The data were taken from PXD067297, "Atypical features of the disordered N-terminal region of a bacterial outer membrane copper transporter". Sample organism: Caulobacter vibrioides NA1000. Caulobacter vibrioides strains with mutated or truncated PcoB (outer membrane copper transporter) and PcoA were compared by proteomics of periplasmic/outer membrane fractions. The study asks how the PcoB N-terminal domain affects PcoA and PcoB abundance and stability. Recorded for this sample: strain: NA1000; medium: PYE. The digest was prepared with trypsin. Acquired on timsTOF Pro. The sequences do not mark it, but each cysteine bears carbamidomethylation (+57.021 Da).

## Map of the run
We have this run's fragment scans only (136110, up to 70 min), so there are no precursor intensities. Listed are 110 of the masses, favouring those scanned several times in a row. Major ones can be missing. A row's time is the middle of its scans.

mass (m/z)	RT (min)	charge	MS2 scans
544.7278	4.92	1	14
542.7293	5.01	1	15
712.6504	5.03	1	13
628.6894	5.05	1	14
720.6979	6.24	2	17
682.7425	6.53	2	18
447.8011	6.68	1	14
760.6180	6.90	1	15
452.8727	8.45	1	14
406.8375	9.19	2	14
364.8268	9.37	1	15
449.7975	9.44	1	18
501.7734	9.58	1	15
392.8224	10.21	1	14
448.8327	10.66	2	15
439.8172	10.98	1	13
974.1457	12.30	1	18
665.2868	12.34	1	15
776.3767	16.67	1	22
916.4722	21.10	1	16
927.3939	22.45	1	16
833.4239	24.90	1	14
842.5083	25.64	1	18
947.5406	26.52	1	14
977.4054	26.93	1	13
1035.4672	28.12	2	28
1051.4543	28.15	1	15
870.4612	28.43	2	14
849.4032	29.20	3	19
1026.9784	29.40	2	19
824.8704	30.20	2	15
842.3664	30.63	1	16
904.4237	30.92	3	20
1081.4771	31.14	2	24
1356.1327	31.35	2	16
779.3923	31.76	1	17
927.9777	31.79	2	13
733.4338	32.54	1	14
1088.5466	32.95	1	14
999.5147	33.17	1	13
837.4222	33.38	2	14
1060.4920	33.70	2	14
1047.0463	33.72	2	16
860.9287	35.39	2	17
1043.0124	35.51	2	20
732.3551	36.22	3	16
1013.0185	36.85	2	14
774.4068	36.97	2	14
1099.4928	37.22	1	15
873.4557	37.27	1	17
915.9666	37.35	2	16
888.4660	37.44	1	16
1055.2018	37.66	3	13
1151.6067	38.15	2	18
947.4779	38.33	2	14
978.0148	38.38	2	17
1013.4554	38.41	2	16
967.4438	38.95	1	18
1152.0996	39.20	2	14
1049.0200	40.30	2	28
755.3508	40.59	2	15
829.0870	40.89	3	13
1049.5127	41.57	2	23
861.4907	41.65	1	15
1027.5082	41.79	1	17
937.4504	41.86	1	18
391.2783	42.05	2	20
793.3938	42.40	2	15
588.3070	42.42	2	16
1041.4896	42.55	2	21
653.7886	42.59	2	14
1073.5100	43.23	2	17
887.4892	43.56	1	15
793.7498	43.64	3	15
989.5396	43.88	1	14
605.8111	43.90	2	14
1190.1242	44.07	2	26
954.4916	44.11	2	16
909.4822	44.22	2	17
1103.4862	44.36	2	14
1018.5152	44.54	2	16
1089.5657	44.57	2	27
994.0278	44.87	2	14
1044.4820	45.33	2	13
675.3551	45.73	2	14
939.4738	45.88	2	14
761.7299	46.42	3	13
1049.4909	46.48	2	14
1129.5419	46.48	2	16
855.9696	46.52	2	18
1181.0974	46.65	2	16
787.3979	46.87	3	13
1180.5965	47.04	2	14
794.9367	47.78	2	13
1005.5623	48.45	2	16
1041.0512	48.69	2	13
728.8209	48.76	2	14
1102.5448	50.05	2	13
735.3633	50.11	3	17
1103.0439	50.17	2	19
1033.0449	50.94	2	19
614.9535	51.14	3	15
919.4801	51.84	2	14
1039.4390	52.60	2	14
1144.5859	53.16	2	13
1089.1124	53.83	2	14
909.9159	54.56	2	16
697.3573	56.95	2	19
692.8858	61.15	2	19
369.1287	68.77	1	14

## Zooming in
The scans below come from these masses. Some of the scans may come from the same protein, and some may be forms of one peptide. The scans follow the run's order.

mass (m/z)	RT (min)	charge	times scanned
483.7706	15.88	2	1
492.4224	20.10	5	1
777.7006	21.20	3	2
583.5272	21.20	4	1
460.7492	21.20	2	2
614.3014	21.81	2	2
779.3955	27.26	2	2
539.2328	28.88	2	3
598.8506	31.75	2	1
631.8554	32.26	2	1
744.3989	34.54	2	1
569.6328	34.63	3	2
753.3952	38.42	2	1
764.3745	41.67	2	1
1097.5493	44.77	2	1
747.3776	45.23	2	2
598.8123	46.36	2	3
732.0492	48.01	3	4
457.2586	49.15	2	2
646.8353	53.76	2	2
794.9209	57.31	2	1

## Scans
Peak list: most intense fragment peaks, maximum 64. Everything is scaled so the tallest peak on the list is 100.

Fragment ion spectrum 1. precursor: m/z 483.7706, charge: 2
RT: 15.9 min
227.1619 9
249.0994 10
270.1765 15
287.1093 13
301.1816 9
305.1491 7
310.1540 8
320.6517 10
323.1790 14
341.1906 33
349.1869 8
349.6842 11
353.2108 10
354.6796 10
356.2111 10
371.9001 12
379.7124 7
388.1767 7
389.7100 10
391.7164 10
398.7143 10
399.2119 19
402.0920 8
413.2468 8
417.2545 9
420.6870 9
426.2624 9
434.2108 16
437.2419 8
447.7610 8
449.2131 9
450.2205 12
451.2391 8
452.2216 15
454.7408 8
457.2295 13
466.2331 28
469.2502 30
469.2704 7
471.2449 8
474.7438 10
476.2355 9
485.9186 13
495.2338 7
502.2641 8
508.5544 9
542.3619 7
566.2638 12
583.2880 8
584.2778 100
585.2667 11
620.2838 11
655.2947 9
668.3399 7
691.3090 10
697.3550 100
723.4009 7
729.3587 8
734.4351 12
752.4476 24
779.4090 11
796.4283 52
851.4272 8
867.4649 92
Candidate: VAVIDQHGK
Probability correct: 0.99
Alternatives: none close
Source protein: Flagellar M-ring protein (fliF, Q04954)
Assignments:
b3	270.18
y3-H2O	323.18
y3	341.19
y6^2+	349.19
y7-H2O^2+	389.71
y7^2+	398.71
y4-H2O	451.24
y4-NH3	452.22
y4	469.25
y5-H2O	566.26
y5	584.28
y6	697.36
y7-NH3	779.41
y7	796.43
y8	867.46

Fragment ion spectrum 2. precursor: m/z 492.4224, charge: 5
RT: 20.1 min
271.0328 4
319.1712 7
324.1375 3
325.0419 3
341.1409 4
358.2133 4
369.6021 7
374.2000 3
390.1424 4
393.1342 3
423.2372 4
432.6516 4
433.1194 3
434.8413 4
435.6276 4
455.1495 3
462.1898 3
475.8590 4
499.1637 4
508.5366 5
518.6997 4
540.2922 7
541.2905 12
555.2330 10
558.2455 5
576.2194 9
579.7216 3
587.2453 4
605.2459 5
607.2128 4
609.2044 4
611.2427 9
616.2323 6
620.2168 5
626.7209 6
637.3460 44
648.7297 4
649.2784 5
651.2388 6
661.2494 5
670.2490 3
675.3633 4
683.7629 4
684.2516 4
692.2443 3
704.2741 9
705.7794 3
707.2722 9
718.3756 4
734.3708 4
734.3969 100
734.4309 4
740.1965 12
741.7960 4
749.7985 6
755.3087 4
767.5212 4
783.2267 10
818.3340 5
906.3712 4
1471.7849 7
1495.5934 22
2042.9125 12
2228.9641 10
Candidate: ASAADTHDHAHDDDHKPPFFAR
Probability correct: 0.90
Alternatives: none close
Source protein: Cytochrome c oxidase subunit 1 (coxA, A0A0H3CDH9)
Assignments:
y5^2+	319.17
y7-NH3^2+	423.24
y4	540.29
y5	637.35
y6	734.40
b9	906.37
y17	2042.91
y19	2228.96

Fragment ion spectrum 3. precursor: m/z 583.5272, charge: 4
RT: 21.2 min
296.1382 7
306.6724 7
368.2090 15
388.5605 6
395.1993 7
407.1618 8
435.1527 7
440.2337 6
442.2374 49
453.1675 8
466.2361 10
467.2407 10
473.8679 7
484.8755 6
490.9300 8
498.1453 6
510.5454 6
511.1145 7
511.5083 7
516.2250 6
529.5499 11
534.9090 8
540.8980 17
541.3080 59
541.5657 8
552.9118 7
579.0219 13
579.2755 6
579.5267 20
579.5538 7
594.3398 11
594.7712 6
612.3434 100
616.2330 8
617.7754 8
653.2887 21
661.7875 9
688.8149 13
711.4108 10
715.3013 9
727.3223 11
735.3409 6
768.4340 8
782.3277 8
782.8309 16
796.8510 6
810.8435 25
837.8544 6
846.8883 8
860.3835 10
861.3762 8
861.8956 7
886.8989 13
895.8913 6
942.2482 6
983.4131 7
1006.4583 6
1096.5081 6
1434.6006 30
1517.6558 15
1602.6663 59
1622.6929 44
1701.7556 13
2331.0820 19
Candidate: EDAHYVMHLHSDQGVAVSAHK
Probability correct: 0.99
Alternatives: none close
Source protein: Putative aldolase class 2 protein CC_1201 (CC_1201, Q9A8Z4)
Assignments:
y6^2+	306.67
int. VSAH	395.20
y9-NH3^2+	440.23
y4	442.24
b4	453.17
b14^3+	540.90
y5	541.31
precursor-H2O^4+	579.02
precursor-NH3^4+	579.28
y6-H2O	594.34
y6	612.34
b5	616.23
y7	711.41
b6	715.30
y8	768.43
b13^2+	782.33
b14^2+	810.84
b15^2+	860.38
b16-H2O^2+	886.90
b16^2+	895.89
b8	983.41
b14-H2O	1602.67
b15-H2O	1701.76
precursor	2331.08

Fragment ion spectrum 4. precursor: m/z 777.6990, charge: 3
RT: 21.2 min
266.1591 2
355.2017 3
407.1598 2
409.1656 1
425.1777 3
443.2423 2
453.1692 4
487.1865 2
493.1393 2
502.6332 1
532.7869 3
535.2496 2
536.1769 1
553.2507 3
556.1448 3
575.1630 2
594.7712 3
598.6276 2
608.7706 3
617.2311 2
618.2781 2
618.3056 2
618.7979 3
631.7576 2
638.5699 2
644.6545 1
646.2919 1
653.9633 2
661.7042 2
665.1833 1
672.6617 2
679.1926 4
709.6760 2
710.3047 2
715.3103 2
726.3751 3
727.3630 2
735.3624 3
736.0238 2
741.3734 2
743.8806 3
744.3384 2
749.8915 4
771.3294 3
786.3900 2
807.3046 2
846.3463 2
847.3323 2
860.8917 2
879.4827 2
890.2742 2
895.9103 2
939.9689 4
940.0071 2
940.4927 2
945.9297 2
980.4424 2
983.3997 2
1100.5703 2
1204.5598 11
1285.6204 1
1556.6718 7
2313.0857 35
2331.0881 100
The same neutral mass as scan 3, at another charge and at about the same time. The peaks in common include scan 3's b4, b6, b8 and b16^2+.
Candidate: EDAHYVMHLHSDQGVAVSAHK
Probability correct: 0.90
Alternatives: none close
Source protein: Putative aldolase class 2 protein CC_1201 (CC_1201, Q9A8Z4)
Assignments:
y2-H2O	266.16
a4	425.18
b4	453.17
y12^2+	618.31
b6	715.31
b7	846.35
y9-NH3	879.48
b16^2+	895.91
y17^2+	939.97
b18-NH3^2+	980.44
b8	983.40
precursor	2331.09

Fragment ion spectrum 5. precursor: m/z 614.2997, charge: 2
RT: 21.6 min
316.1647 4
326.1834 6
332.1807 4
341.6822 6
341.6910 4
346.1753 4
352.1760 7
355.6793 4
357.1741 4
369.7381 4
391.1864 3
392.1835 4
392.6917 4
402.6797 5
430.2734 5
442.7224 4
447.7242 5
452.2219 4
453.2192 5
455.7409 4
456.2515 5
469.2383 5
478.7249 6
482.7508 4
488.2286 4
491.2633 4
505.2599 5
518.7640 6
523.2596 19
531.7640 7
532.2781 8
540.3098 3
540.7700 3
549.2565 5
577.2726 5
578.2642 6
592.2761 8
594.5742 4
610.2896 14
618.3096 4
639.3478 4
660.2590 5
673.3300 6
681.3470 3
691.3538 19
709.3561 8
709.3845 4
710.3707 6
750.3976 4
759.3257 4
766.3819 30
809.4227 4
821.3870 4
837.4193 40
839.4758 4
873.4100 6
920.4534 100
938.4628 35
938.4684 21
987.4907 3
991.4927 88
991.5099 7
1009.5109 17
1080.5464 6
Candidate: NHGTLSVGATAAE
Probability correct: 0.99
Alternatives: none close
Source protein: Putative aldolase class 2 protein CC_1201 (CC_1201, Q9A8Z4)
Assignments:
b7-H2O^2+	346.18
y4	391.19
b11^2+	505.26
b5	523.26
b12-H2O^2+	531.76
b12^2+	540.77
b6-H2O	592.28
b6	610.29
y7	618.31
b7-H2O	691.35
b7	709.36
b8	766.38
a9	809.42
b9	837.42
b10-H2O	920.45
b10	938.47
b11-H2O	991.49
b11	1009.51
b12	1080.55

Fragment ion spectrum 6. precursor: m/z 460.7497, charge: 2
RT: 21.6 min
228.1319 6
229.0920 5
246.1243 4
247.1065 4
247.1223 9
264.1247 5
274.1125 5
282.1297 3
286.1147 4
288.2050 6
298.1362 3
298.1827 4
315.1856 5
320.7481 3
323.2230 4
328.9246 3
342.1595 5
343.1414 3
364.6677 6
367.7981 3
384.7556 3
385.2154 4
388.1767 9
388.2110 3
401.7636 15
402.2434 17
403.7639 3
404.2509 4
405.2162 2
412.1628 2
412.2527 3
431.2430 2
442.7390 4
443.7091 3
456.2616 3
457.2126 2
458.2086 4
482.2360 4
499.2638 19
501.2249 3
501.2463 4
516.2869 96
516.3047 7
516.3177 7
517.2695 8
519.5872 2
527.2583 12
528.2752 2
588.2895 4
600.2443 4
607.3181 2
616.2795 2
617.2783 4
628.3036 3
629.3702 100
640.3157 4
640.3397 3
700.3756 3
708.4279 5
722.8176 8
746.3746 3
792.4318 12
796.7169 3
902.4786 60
Candidate: QYINNLR
Probability correct: 0.99
Alternatives: none close
Source protein: Keratin, type II cytoskeletal 5 (KRT5, P13647, Homo sapiens) (or a close relative), a common contaminant
Assignments:
int. IN	228.13
int. NN	229.09
y2	288.21
y5^2+	315.19
y3-NH3	385.22
y6-NH3^2+	388.21
y3	402.24
b3	405.22
y4-NH3	499.26
b4-H2O	501.25
y4	516.29
b5-NH3	616.28
y5	629.37
b6	746.37
y6	792.43

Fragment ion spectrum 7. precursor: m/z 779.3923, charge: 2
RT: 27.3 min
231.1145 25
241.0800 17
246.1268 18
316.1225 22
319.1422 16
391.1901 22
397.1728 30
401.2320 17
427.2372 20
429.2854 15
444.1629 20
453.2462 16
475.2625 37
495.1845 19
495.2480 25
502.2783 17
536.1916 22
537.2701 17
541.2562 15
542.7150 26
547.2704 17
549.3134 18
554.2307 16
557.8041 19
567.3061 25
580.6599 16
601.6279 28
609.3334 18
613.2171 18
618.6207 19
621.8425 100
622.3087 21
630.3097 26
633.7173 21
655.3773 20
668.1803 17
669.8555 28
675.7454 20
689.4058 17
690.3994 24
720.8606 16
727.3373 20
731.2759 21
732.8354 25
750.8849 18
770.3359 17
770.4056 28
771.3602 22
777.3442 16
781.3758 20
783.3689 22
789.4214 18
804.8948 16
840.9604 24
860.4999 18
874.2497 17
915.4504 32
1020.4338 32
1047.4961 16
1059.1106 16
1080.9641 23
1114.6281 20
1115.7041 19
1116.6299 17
Candidate: DAEQPSAAVTIGVGSR
Probability correct: 0.50
Alternatives: none close
Source protein: Flagellar M-ring protein (fliF, Q04954), if the peptide is right
Assignments:
y5	475.26
y12^2+	557.80
y13^2+	621.84
y7	689.41
b8	770.34
precursor-H2O^2+	770.41
y12	1114.63

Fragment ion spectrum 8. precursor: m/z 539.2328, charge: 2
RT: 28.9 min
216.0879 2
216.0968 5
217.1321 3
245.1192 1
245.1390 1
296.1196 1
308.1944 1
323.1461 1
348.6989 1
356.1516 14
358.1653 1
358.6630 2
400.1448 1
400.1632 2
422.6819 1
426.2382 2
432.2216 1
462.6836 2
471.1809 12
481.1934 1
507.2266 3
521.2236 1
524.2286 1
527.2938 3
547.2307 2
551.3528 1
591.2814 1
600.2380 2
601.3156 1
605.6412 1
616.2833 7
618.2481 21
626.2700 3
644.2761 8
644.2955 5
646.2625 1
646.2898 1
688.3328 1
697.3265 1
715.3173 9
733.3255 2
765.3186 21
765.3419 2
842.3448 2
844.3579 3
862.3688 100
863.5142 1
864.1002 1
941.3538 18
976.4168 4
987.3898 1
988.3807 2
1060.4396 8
Candidate: TNPFFDHAE
Probability correct: 0.99
Alternatives: none close
Source protein: Bacterial ceramide synthase (bcerS, A0A0H3C8X0)
Assignments:
b2	216.10
b3-NH3	296.12
y3	356.15
y7-H2O^2+	422.68
y4	471.18
int. FFDH	547.23
y5-H2O	600.24
y5	618.25
int. PFFDH	644.28
int. PFFDHA	715.32
y6	765.32
b7-NH3	842.34
y7-H2O	844.36
y7	862.37
y8	976.42

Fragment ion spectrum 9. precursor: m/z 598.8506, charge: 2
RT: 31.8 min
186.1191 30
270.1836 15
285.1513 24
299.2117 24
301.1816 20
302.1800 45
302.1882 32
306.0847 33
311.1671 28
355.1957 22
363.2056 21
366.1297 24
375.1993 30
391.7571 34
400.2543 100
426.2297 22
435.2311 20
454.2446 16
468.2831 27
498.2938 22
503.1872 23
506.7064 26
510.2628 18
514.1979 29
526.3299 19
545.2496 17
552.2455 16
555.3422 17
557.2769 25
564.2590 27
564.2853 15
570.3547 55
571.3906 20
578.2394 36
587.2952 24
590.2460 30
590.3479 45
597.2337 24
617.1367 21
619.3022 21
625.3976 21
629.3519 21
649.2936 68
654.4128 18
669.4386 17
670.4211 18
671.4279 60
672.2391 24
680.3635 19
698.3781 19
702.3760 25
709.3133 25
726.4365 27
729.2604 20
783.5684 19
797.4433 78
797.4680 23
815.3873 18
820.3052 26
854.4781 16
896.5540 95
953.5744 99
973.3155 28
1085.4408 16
Candidate: SGVGGGIVAVVPGK
Probability correct: 0.99
Alternatives: none close
Source protein: Glutaminase (glsA, B8GYE8)
Assignments:
y3	301.18
y8^2+	391.76
y4	400.25
b7-H2O	510.26
y13^2+	555.34
y6	570.35
precursor-NH3^2+	590.35
y7	669.44
b9-H2O	680.36
b9	698.38
b10	797.44
y10	896.55
y11	953.57

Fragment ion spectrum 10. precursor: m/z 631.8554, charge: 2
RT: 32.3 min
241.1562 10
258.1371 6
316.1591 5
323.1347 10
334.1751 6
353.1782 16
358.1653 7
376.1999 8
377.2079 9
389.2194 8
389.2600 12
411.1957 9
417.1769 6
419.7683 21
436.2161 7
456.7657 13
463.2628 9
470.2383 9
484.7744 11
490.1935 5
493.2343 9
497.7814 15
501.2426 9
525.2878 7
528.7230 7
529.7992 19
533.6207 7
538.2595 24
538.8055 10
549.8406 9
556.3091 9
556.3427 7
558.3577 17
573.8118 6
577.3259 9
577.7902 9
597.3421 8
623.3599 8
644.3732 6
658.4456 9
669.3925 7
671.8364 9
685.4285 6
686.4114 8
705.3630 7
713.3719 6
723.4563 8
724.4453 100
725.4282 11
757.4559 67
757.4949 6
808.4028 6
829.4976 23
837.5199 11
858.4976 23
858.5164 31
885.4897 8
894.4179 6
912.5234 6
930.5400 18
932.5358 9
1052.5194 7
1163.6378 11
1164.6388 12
Candidate: VSFATAQGIIQK
Probability correct: 0.99
Alternatives: none close
Source protein: Cytochrome c domain membrane protein (CCNA_02690, A0A0H3C9R9)
Assignments:
b3	334.18
y9-NH3^2+	456.77
y10-H2O^2+	529.80
y10^2+	538.81
y5	558.36
y11-NH3^2+	573.81
y6-NH3	669.39
y6	686.41
b7	705.36
y7	757.46
y8	858.50
y9-NH3	912.52
y11	1163.64
y11 M+1	1164.64

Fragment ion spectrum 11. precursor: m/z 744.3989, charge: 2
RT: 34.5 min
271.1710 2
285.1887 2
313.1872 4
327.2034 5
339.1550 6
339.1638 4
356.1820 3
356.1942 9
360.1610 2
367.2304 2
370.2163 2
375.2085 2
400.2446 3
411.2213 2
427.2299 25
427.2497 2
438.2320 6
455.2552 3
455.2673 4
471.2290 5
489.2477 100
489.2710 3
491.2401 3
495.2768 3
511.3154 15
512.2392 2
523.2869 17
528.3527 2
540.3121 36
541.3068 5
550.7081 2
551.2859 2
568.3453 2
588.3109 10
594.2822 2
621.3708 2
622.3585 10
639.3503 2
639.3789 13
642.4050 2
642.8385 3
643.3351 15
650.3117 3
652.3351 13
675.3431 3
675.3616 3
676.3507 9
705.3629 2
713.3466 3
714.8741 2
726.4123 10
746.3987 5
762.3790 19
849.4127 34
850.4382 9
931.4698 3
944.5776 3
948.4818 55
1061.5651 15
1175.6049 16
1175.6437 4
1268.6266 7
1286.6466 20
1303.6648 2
Candidate: AIQNLVSSSVPNMK
Probability correct: 0.99
Alternatives: none close
Source protein: Flagellar M-ring protein (fliF, Q04954)
Assignments:
a3	285.19
b3	313.19
int. NLV	327.20
int. IQN	356.19
b4	427.23
y4	489.25
b5-NH3	523.29
b5	540.31
y5	588.31
b6-H2O	621.37
b6-NH3	622.36
b6	639.38
y12-H2O^2+	643.34
y12^2+	652.34
y6	675.34
b7	726.41
y7	762.38
y8	849.41
y9	948.48
y10	1061.57
y11	1175.60
y12-NH3	1286.65
y12	1303.66

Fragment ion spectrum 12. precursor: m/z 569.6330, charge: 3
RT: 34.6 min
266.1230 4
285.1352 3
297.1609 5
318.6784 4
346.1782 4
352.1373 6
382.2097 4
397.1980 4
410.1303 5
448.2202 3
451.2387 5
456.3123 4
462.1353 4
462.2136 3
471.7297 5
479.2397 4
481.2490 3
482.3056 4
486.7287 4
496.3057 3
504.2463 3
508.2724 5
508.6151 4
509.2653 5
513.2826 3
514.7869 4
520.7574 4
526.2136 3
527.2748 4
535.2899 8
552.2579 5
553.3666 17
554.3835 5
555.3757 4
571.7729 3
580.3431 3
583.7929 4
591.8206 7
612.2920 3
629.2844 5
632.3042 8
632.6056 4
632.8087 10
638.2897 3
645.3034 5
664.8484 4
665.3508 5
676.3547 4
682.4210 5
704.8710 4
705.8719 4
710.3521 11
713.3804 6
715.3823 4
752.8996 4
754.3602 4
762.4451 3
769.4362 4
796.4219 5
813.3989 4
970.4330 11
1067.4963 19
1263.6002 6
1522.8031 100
Candidate: SPPPFHQFSEPPVIK
Probability correct: 0.99
Alternatives: none close
Source protein: Cytochrome c oxidase subunit 1 (coxA, A0A0H3CDH9)
Assignments:
y4	456.31
int. PPFH	479.24
b9-H2O^2+	504.25
y13^3+	508.27
y5	553.37
b6-H2O	645.30
y11^2+	664.85
y11^2+ M+1	665.35
y6	682.42
y12-NH3^2+	704.87
y12^2+	713.38
y13-H2O^2+	752.90
int. PPFHQF	754.36
y7	769.44
y13	1522.80

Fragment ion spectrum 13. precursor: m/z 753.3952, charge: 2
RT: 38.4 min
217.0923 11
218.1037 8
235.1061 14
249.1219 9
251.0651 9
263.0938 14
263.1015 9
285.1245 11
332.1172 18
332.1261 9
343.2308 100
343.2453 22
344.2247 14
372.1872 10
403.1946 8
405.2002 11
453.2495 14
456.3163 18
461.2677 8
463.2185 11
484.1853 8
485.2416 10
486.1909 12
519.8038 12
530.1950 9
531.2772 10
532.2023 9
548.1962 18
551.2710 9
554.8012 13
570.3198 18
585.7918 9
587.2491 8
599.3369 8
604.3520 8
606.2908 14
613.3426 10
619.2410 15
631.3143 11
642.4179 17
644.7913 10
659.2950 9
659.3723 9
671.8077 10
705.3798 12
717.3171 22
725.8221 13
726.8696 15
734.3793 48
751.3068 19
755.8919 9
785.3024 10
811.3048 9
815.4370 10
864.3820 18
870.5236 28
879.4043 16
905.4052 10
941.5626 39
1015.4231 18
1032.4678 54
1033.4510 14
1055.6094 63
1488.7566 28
Candidate: FDSTNADLSVIPVK
Probability correct: 0.99
Alternatives: none close
Source protein: Bacterial ceramide synthase (bcerS, A0A0H3C8X0)
Assignments:
a2	235.11
b2	263.10
b3-H2O	332.13
y3	343.23
y4	456.32
b5-NH3	548.20
y11-NH3^2+	570.32
y12-H2O^2+	613.34
b6-NH3	619.24
y6	642.42
b8	864.38
y8	870.52
y9	941.56
b10-H2O	1032.47
b10-NH3	1033.45
y10	1055.61

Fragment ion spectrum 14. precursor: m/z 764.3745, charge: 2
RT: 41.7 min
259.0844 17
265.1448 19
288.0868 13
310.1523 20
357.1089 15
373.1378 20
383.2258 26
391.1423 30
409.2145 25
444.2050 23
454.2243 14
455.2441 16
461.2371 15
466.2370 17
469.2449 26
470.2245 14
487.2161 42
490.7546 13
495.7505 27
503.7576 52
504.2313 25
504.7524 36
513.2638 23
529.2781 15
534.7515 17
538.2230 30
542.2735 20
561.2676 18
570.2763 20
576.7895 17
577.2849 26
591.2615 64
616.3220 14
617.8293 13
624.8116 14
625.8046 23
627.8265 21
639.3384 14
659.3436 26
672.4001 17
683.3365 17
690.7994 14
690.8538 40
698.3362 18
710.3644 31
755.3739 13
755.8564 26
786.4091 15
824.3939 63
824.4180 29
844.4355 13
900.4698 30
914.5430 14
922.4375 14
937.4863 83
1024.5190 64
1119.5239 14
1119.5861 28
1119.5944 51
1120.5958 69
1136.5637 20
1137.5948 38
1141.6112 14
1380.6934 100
Candidate: THAVGPFNLSINEE
Probability correct: 0.99
Alternatives: none close
Source protein: Bacterial ceramide synthase (bcerS, A0A0H3C8X0)
Assignments:
b3	310.15
y3-H2O	373.14
y3	391.14
b4	409.21
int. SINE	444.21
b5	466.24
b9^2+	469.24
b10-H2O^2+	503.76
y4	504.23
y5	591.26
b13^2+	690.85
b7	710.36
precursor-H2O^2+	755.37
precursor-NH3^2+	755.86
b8	824.39
b9	937.49
b10	1024.52
y10	1119.52
b11-H2O	1119.59
b11-NH3	1120.60
b11	1137.59
b13	1380.69

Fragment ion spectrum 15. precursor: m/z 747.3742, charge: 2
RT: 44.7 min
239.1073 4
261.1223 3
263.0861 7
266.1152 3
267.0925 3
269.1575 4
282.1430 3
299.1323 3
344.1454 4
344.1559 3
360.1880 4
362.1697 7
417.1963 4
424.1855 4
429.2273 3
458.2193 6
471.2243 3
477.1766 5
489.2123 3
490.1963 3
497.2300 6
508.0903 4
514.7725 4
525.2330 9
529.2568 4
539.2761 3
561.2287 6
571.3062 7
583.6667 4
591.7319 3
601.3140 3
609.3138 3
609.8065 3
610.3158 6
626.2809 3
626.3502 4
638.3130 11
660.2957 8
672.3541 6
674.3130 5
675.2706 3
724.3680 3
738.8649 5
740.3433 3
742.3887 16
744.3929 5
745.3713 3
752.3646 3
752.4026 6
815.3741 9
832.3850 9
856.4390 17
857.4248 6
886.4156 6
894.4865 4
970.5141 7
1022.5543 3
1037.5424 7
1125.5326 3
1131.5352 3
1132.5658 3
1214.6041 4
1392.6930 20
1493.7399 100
Candidate: TPYYINPAGFTIH
Probability correct: 0.99
Alternatives: none close
Source protein: Putative aldolase class 2 protein CC_1201 (CC_1201, Q9A8Z4)
Assignments:
y2	269.16
b3-H2O	344.16
b3	362.17
int. PYY	424.19
b4	525.23
b5	638.31
y7-H2O	724.37
precursor-NH3^2+	738.86
y7	742.39
b6	752.36
b7-NH3	832.39
y8	856.44
y10	1132.57
y12	1392.69
precursor	1493.74

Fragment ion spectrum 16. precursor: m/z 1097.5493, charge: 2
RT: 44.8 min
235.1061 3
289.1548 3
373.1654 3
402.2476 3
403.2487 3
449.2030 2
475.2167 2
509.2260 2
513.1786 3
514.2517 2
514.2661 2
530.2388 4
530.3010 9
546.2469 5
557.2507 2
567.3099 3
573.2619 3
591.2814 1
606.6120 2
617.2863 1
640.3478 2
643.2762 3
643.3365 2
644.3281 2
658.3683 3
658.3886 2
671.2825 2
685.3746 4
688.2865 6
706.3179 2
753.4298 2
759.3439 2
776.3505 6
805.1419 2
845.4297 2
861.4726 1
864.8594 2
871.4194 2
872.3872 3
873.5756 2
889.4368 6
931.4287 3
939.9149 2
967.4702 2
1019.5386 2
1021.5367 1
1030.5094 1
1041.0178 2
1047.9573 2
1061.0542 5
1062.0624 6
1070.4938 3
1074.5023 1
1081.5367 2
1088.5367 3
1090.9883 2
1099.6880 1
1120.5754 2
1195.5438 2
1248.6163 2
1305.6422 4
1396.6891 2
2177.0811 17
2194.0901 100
Candidate: IFDTNNALGQTDFVQQLNR
Probability correct: 0.99
Alternatives: none close
Source protein: Flagellar M-ring protein (fliF, Q04954)
Assignments:
y3	402.25
y4	530.30
b5-H2O	573.26
b5	591.28
y11-H2O^2+	644.33
y5	658.37
b6-NH3	688.29
b7-NH3	759.34
b7	776.35
b8-H2O	871.42
b8	889.44
y17^2+	967.47
y8	1019.54
y18^2+	1041.02
b10	1074.50
precursor-H2O^2+	1088.54
y9	1120.58
y10	1248.62
y11	1305.64
precursor	2194.09

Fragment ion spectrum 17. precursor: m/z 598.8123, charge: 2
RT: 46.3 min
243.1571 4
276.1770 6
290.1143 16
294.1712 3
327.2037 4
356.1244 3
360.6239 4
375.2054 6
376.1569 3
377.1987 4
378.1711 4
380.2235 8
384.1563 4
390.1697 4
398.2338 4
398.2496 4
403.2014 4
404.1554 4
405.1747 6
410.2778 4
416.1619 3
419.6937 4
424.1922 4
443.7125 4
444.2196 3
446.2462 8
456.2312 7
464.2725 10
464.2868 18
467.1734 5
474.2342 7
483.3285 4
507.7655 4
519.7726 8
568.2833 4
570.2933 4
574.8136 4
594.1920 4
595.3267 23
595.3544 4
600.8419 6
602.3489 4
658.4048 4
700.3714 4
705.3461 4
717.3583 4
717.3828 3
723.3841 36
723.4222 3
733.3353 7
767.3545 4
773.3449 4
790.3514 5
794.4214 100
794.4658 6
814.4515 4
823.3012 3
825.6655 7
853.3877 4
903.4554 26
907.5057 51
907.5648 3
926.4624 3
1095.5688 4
Candidate: TGMLAQMGIFK
Probability correct: 0.99
Alternatives: none close
Source protein: Cytochrome c oxidase subunit 1 (coxA, A0A0H3CDH9)
Assignments:
b3	290.11
a4	375.21
b4	403.20
b5-H2O	456.23
y4	464.29
b5	474.23
y9^2+	519.77
y5	595.33
y6	723.38
b7	733.34
b8	790.35
y7	794.42
y8	907.51
y10	1095.57

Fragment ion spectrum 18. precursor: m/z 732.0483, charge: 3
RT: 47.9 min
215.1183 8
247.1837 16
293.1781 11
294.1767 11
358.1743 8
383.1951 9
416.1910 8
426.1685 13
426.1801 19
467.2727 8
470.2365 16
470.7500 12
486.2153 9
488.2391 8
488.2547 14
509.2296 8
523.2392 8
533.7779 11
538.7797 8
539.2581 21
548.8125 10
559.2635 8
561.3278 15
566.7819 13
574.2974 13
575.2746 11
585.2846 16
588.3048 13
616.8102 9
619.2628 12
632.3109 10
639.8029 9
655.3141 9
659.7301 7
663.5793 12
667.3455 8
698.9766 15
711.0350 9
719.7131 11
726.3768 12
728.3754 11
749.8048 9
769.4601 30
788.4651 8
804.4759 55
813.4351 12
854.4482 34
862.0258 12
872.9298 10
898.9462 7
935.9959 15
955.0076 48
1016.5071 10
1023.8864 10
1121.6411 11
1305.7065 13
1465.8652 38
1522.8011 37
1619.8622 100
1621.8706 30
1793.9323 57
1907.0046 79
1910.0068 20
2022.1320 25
Candidate: none found

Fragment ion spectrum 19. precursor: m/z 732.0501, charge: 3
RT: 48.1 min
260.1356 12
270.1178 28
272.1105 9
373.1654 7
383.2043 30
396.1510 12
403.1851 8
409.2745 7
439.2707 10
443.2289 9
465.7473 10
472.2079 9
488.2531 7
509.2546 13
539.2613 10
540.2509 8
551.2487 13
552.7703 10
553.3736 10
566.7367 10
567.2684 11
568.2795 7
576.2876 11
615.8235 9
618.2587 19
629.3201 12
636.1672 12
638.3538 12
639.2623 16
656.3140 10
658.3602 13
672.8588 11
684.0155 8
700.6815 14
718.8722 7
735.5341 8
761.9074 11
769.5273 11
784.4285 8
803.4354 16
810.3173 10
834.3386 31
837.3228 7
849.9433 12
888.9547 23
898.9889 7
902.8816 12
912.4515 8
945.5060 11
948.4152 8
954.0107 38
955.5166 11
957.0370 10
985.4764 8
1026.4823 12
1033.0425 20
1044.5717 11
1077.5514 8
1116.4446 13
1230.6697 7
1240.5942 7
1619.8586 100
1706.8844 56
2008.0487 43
Candidate: WTLSSPPPFHQFSEPPVIK
Probability correct: 0.65
Alternatives: none close
Source protein: Cytochrome c oxidase subunit 1 (coxA, A0A0H3CDH9), if the peptide is right
Assignments:
a2	260.14
b3-H2O	383.20
b4	488.25
y5	553.37
y13^2+	761.91
y16-NH3^2+	888.95
y17-NH3^2+	945.51
y17^2+	954.01
y9	1044.57
y14	1619.86
y15	1706.88
y18	2008.05

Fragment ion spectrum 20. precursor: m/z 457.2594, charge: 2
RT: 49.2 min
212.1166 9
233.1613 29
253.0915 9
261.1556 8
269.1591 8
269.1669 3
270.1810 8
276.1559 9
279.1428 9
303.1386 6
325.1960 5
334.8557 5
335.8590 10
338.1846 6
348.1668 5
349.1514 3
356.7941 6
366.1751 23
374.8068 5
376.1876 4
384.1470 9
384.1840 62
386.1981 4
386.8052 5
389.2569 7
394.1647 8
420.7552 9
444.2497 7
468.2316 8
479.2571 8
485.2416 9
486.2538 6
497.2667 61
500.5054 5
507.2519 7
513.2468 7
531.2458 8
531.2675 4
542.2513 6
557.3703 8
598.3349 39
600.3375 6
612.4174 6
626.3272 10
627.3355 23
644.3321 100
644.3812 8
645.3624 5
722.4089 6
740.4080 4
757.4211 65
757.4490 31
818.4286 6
Candidate: not identified

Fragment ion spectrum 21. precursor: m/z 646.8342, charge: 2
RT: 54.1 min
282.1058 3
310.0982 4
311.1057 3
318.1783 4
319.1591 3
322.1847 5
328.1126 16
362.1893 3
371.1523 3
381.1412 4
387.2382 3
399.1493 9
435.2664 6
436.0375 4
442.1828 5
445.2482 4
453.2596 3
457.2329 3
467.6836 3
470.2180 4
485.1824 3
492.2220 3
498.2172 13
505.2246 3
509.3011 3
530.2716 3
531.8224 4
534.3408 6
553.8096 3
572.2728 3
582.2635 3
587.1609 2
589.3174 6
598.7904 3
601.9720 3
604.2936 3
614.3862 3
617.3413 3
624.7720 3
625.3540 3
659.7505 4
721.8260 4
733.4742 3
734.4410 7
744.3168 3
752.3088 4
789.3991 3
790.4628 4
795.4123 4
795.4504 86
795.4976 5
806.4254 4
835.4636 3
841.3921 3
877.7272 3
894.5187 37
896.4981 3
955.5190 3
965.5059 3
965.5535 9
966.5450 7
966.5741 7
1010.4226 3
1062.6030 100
Candidate: DDPAVFNVLFR
Probability correct: 0.99
Alternatives: none close
Source protein: Bacterial ceramide synthase (bcerS, A0A0H3C8X0)
Assignments:
b3-H2O	310.10
int. AVF	318.18
y2	322.18
b3	328.11
a4	371.15
b4-H2O	381.14
b4	399.15
y3	435.27
b5	498.22
y4	534.34
y10^2+	589.32
y6	795.45
y7	894.52
y8	965.55
y9	1062.60

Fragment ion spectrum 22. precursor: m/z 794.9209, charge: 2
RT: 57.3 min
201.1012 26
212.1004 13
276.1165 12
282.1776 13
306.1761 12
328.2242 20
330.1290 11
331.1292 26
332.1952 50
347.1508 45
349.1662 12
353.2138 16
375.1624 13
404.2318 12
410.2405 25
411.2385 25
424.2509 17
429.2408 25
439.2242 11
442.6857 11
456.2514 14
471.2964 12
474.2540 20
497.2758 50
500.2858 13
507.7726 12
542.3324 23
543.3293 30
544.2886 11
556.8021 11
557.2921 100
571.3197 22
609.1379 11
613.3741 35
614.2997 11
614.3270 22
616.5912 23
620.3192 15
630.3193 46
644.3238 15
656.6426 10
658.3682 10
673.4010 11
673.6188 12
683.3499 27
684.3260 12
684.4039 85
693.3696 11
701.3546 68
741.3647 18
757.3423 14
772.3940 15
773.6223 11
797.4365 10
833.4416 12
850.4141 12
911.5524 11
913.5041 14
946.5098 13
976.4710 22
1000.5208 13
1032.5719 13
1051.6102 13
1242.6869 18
Candidate: AFLPLAAGGFSPIAQE
Probability correct: 0.99
Alternatives: none close
Source protein: Glutaminase (glsA, B8GYE8)
Assignments:
b2-H2O	201.10
y2	276.12
y3-NH3	330.13
b3	332.20
y3	347.15
int. PIAQ	410.24
b4-H2O	411.24
int. FLPL	471.30
b5	542.33
y5	557.29
b6	613.37
y6	644.32
b7	684.40
y10	976.47
b13	1242.69

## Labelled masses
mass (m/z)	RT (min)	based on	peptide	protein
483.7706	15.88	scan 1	VAVIDQHGK	fliF
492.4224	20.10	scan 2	ASAADTHDHAHDDDHKPPFFAR	coxA
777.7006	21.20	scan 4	EDAHYVMHLHSDQGVAVSAHK	CC_1201
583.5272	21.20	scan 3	EDAHYVMHLHSDQGVAVSAHK	CC_1201
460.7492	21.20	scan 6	QYINNLR	KRT5 of Homo sapiens (or a close relative), a contaminant
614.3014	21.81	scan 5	NHGTLSVGATAAE	CC_1201
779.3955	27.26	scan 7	DAEQPSAAVTIGVGSR (uncertain)	fliF, if the peptide is right
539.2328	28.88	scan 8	TNPFFDHAE	bcerS
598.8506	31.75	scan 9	SGVGGGIVAVVPGK	glsA
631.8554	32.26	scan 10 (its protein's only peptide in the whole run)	VSFATAQGIIQK	Cytochrome c domain membrane protein (A0A0H3C9R9) (rests on one peptide)
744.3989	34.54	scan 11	AIQNLVSSSVPNMK	fliF
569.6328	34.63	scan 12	SPPPFHQFSEPPVIK	coxA
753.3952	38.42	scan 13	FDSTNADLSVIPVK	bcerS
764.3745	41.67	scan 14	THAVGPFNLSINEE	bcerS
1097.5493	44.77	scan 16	IFDTNNALGQTDFVQQLNR	fliF
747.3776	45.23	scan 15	TPYYINPAGFTIH	CC_1201
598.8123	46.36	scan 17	TGMLAQMGIFK	coxA
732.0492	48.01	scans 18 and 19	WTLSSPPPFHQFSEPPVIK (uncertain)	coxA, if the peptide is right
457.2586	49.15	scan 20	unlabelled	-
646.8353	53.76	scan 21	DDPAVFNVLFR	bcerS
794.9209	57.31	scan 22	AFLPLAAGGFSPIAQE	glsA

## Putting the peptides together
- Scans 1, 11 and 16: 3 peptides of Flagellar M-ring protein (fliF, Q04954). These scans cover residues 88-106, 166-179 and 183-191 of its 536 residues. Scan 7 may belong here too.
- Scans 2, 12 and 17: 3 peptides of Cytochrome c oxidase subunit 1 (coxA, A0A0H3CDH9). These scans cover residues 2-23, 70-80 and 533-547 of its 552 residues. Scan 19 may belong here too.
- Scans 3, 4, 5 and 15: 3 peptides of Putative aldolase class 2 protein CC_1201 (CC_1201, Q9A8Z4). These scans cover residues 87-99, 107-127 and 176-188 of its 257 residues.
- Scans 8, 13, 14 and 21: 4 peptides of Bacterial ceramide synthase (bcerS, A0A0H3C8X0). These scans cover residues 3-16, 54-62, 105-115 and 127-140 of its 384 residues.
- Scans 9 and 22: 2 peptides of Glutaminase (glsA, B8GYE8). These scans cover residues 206-221 and 258-271 of its 306 residues.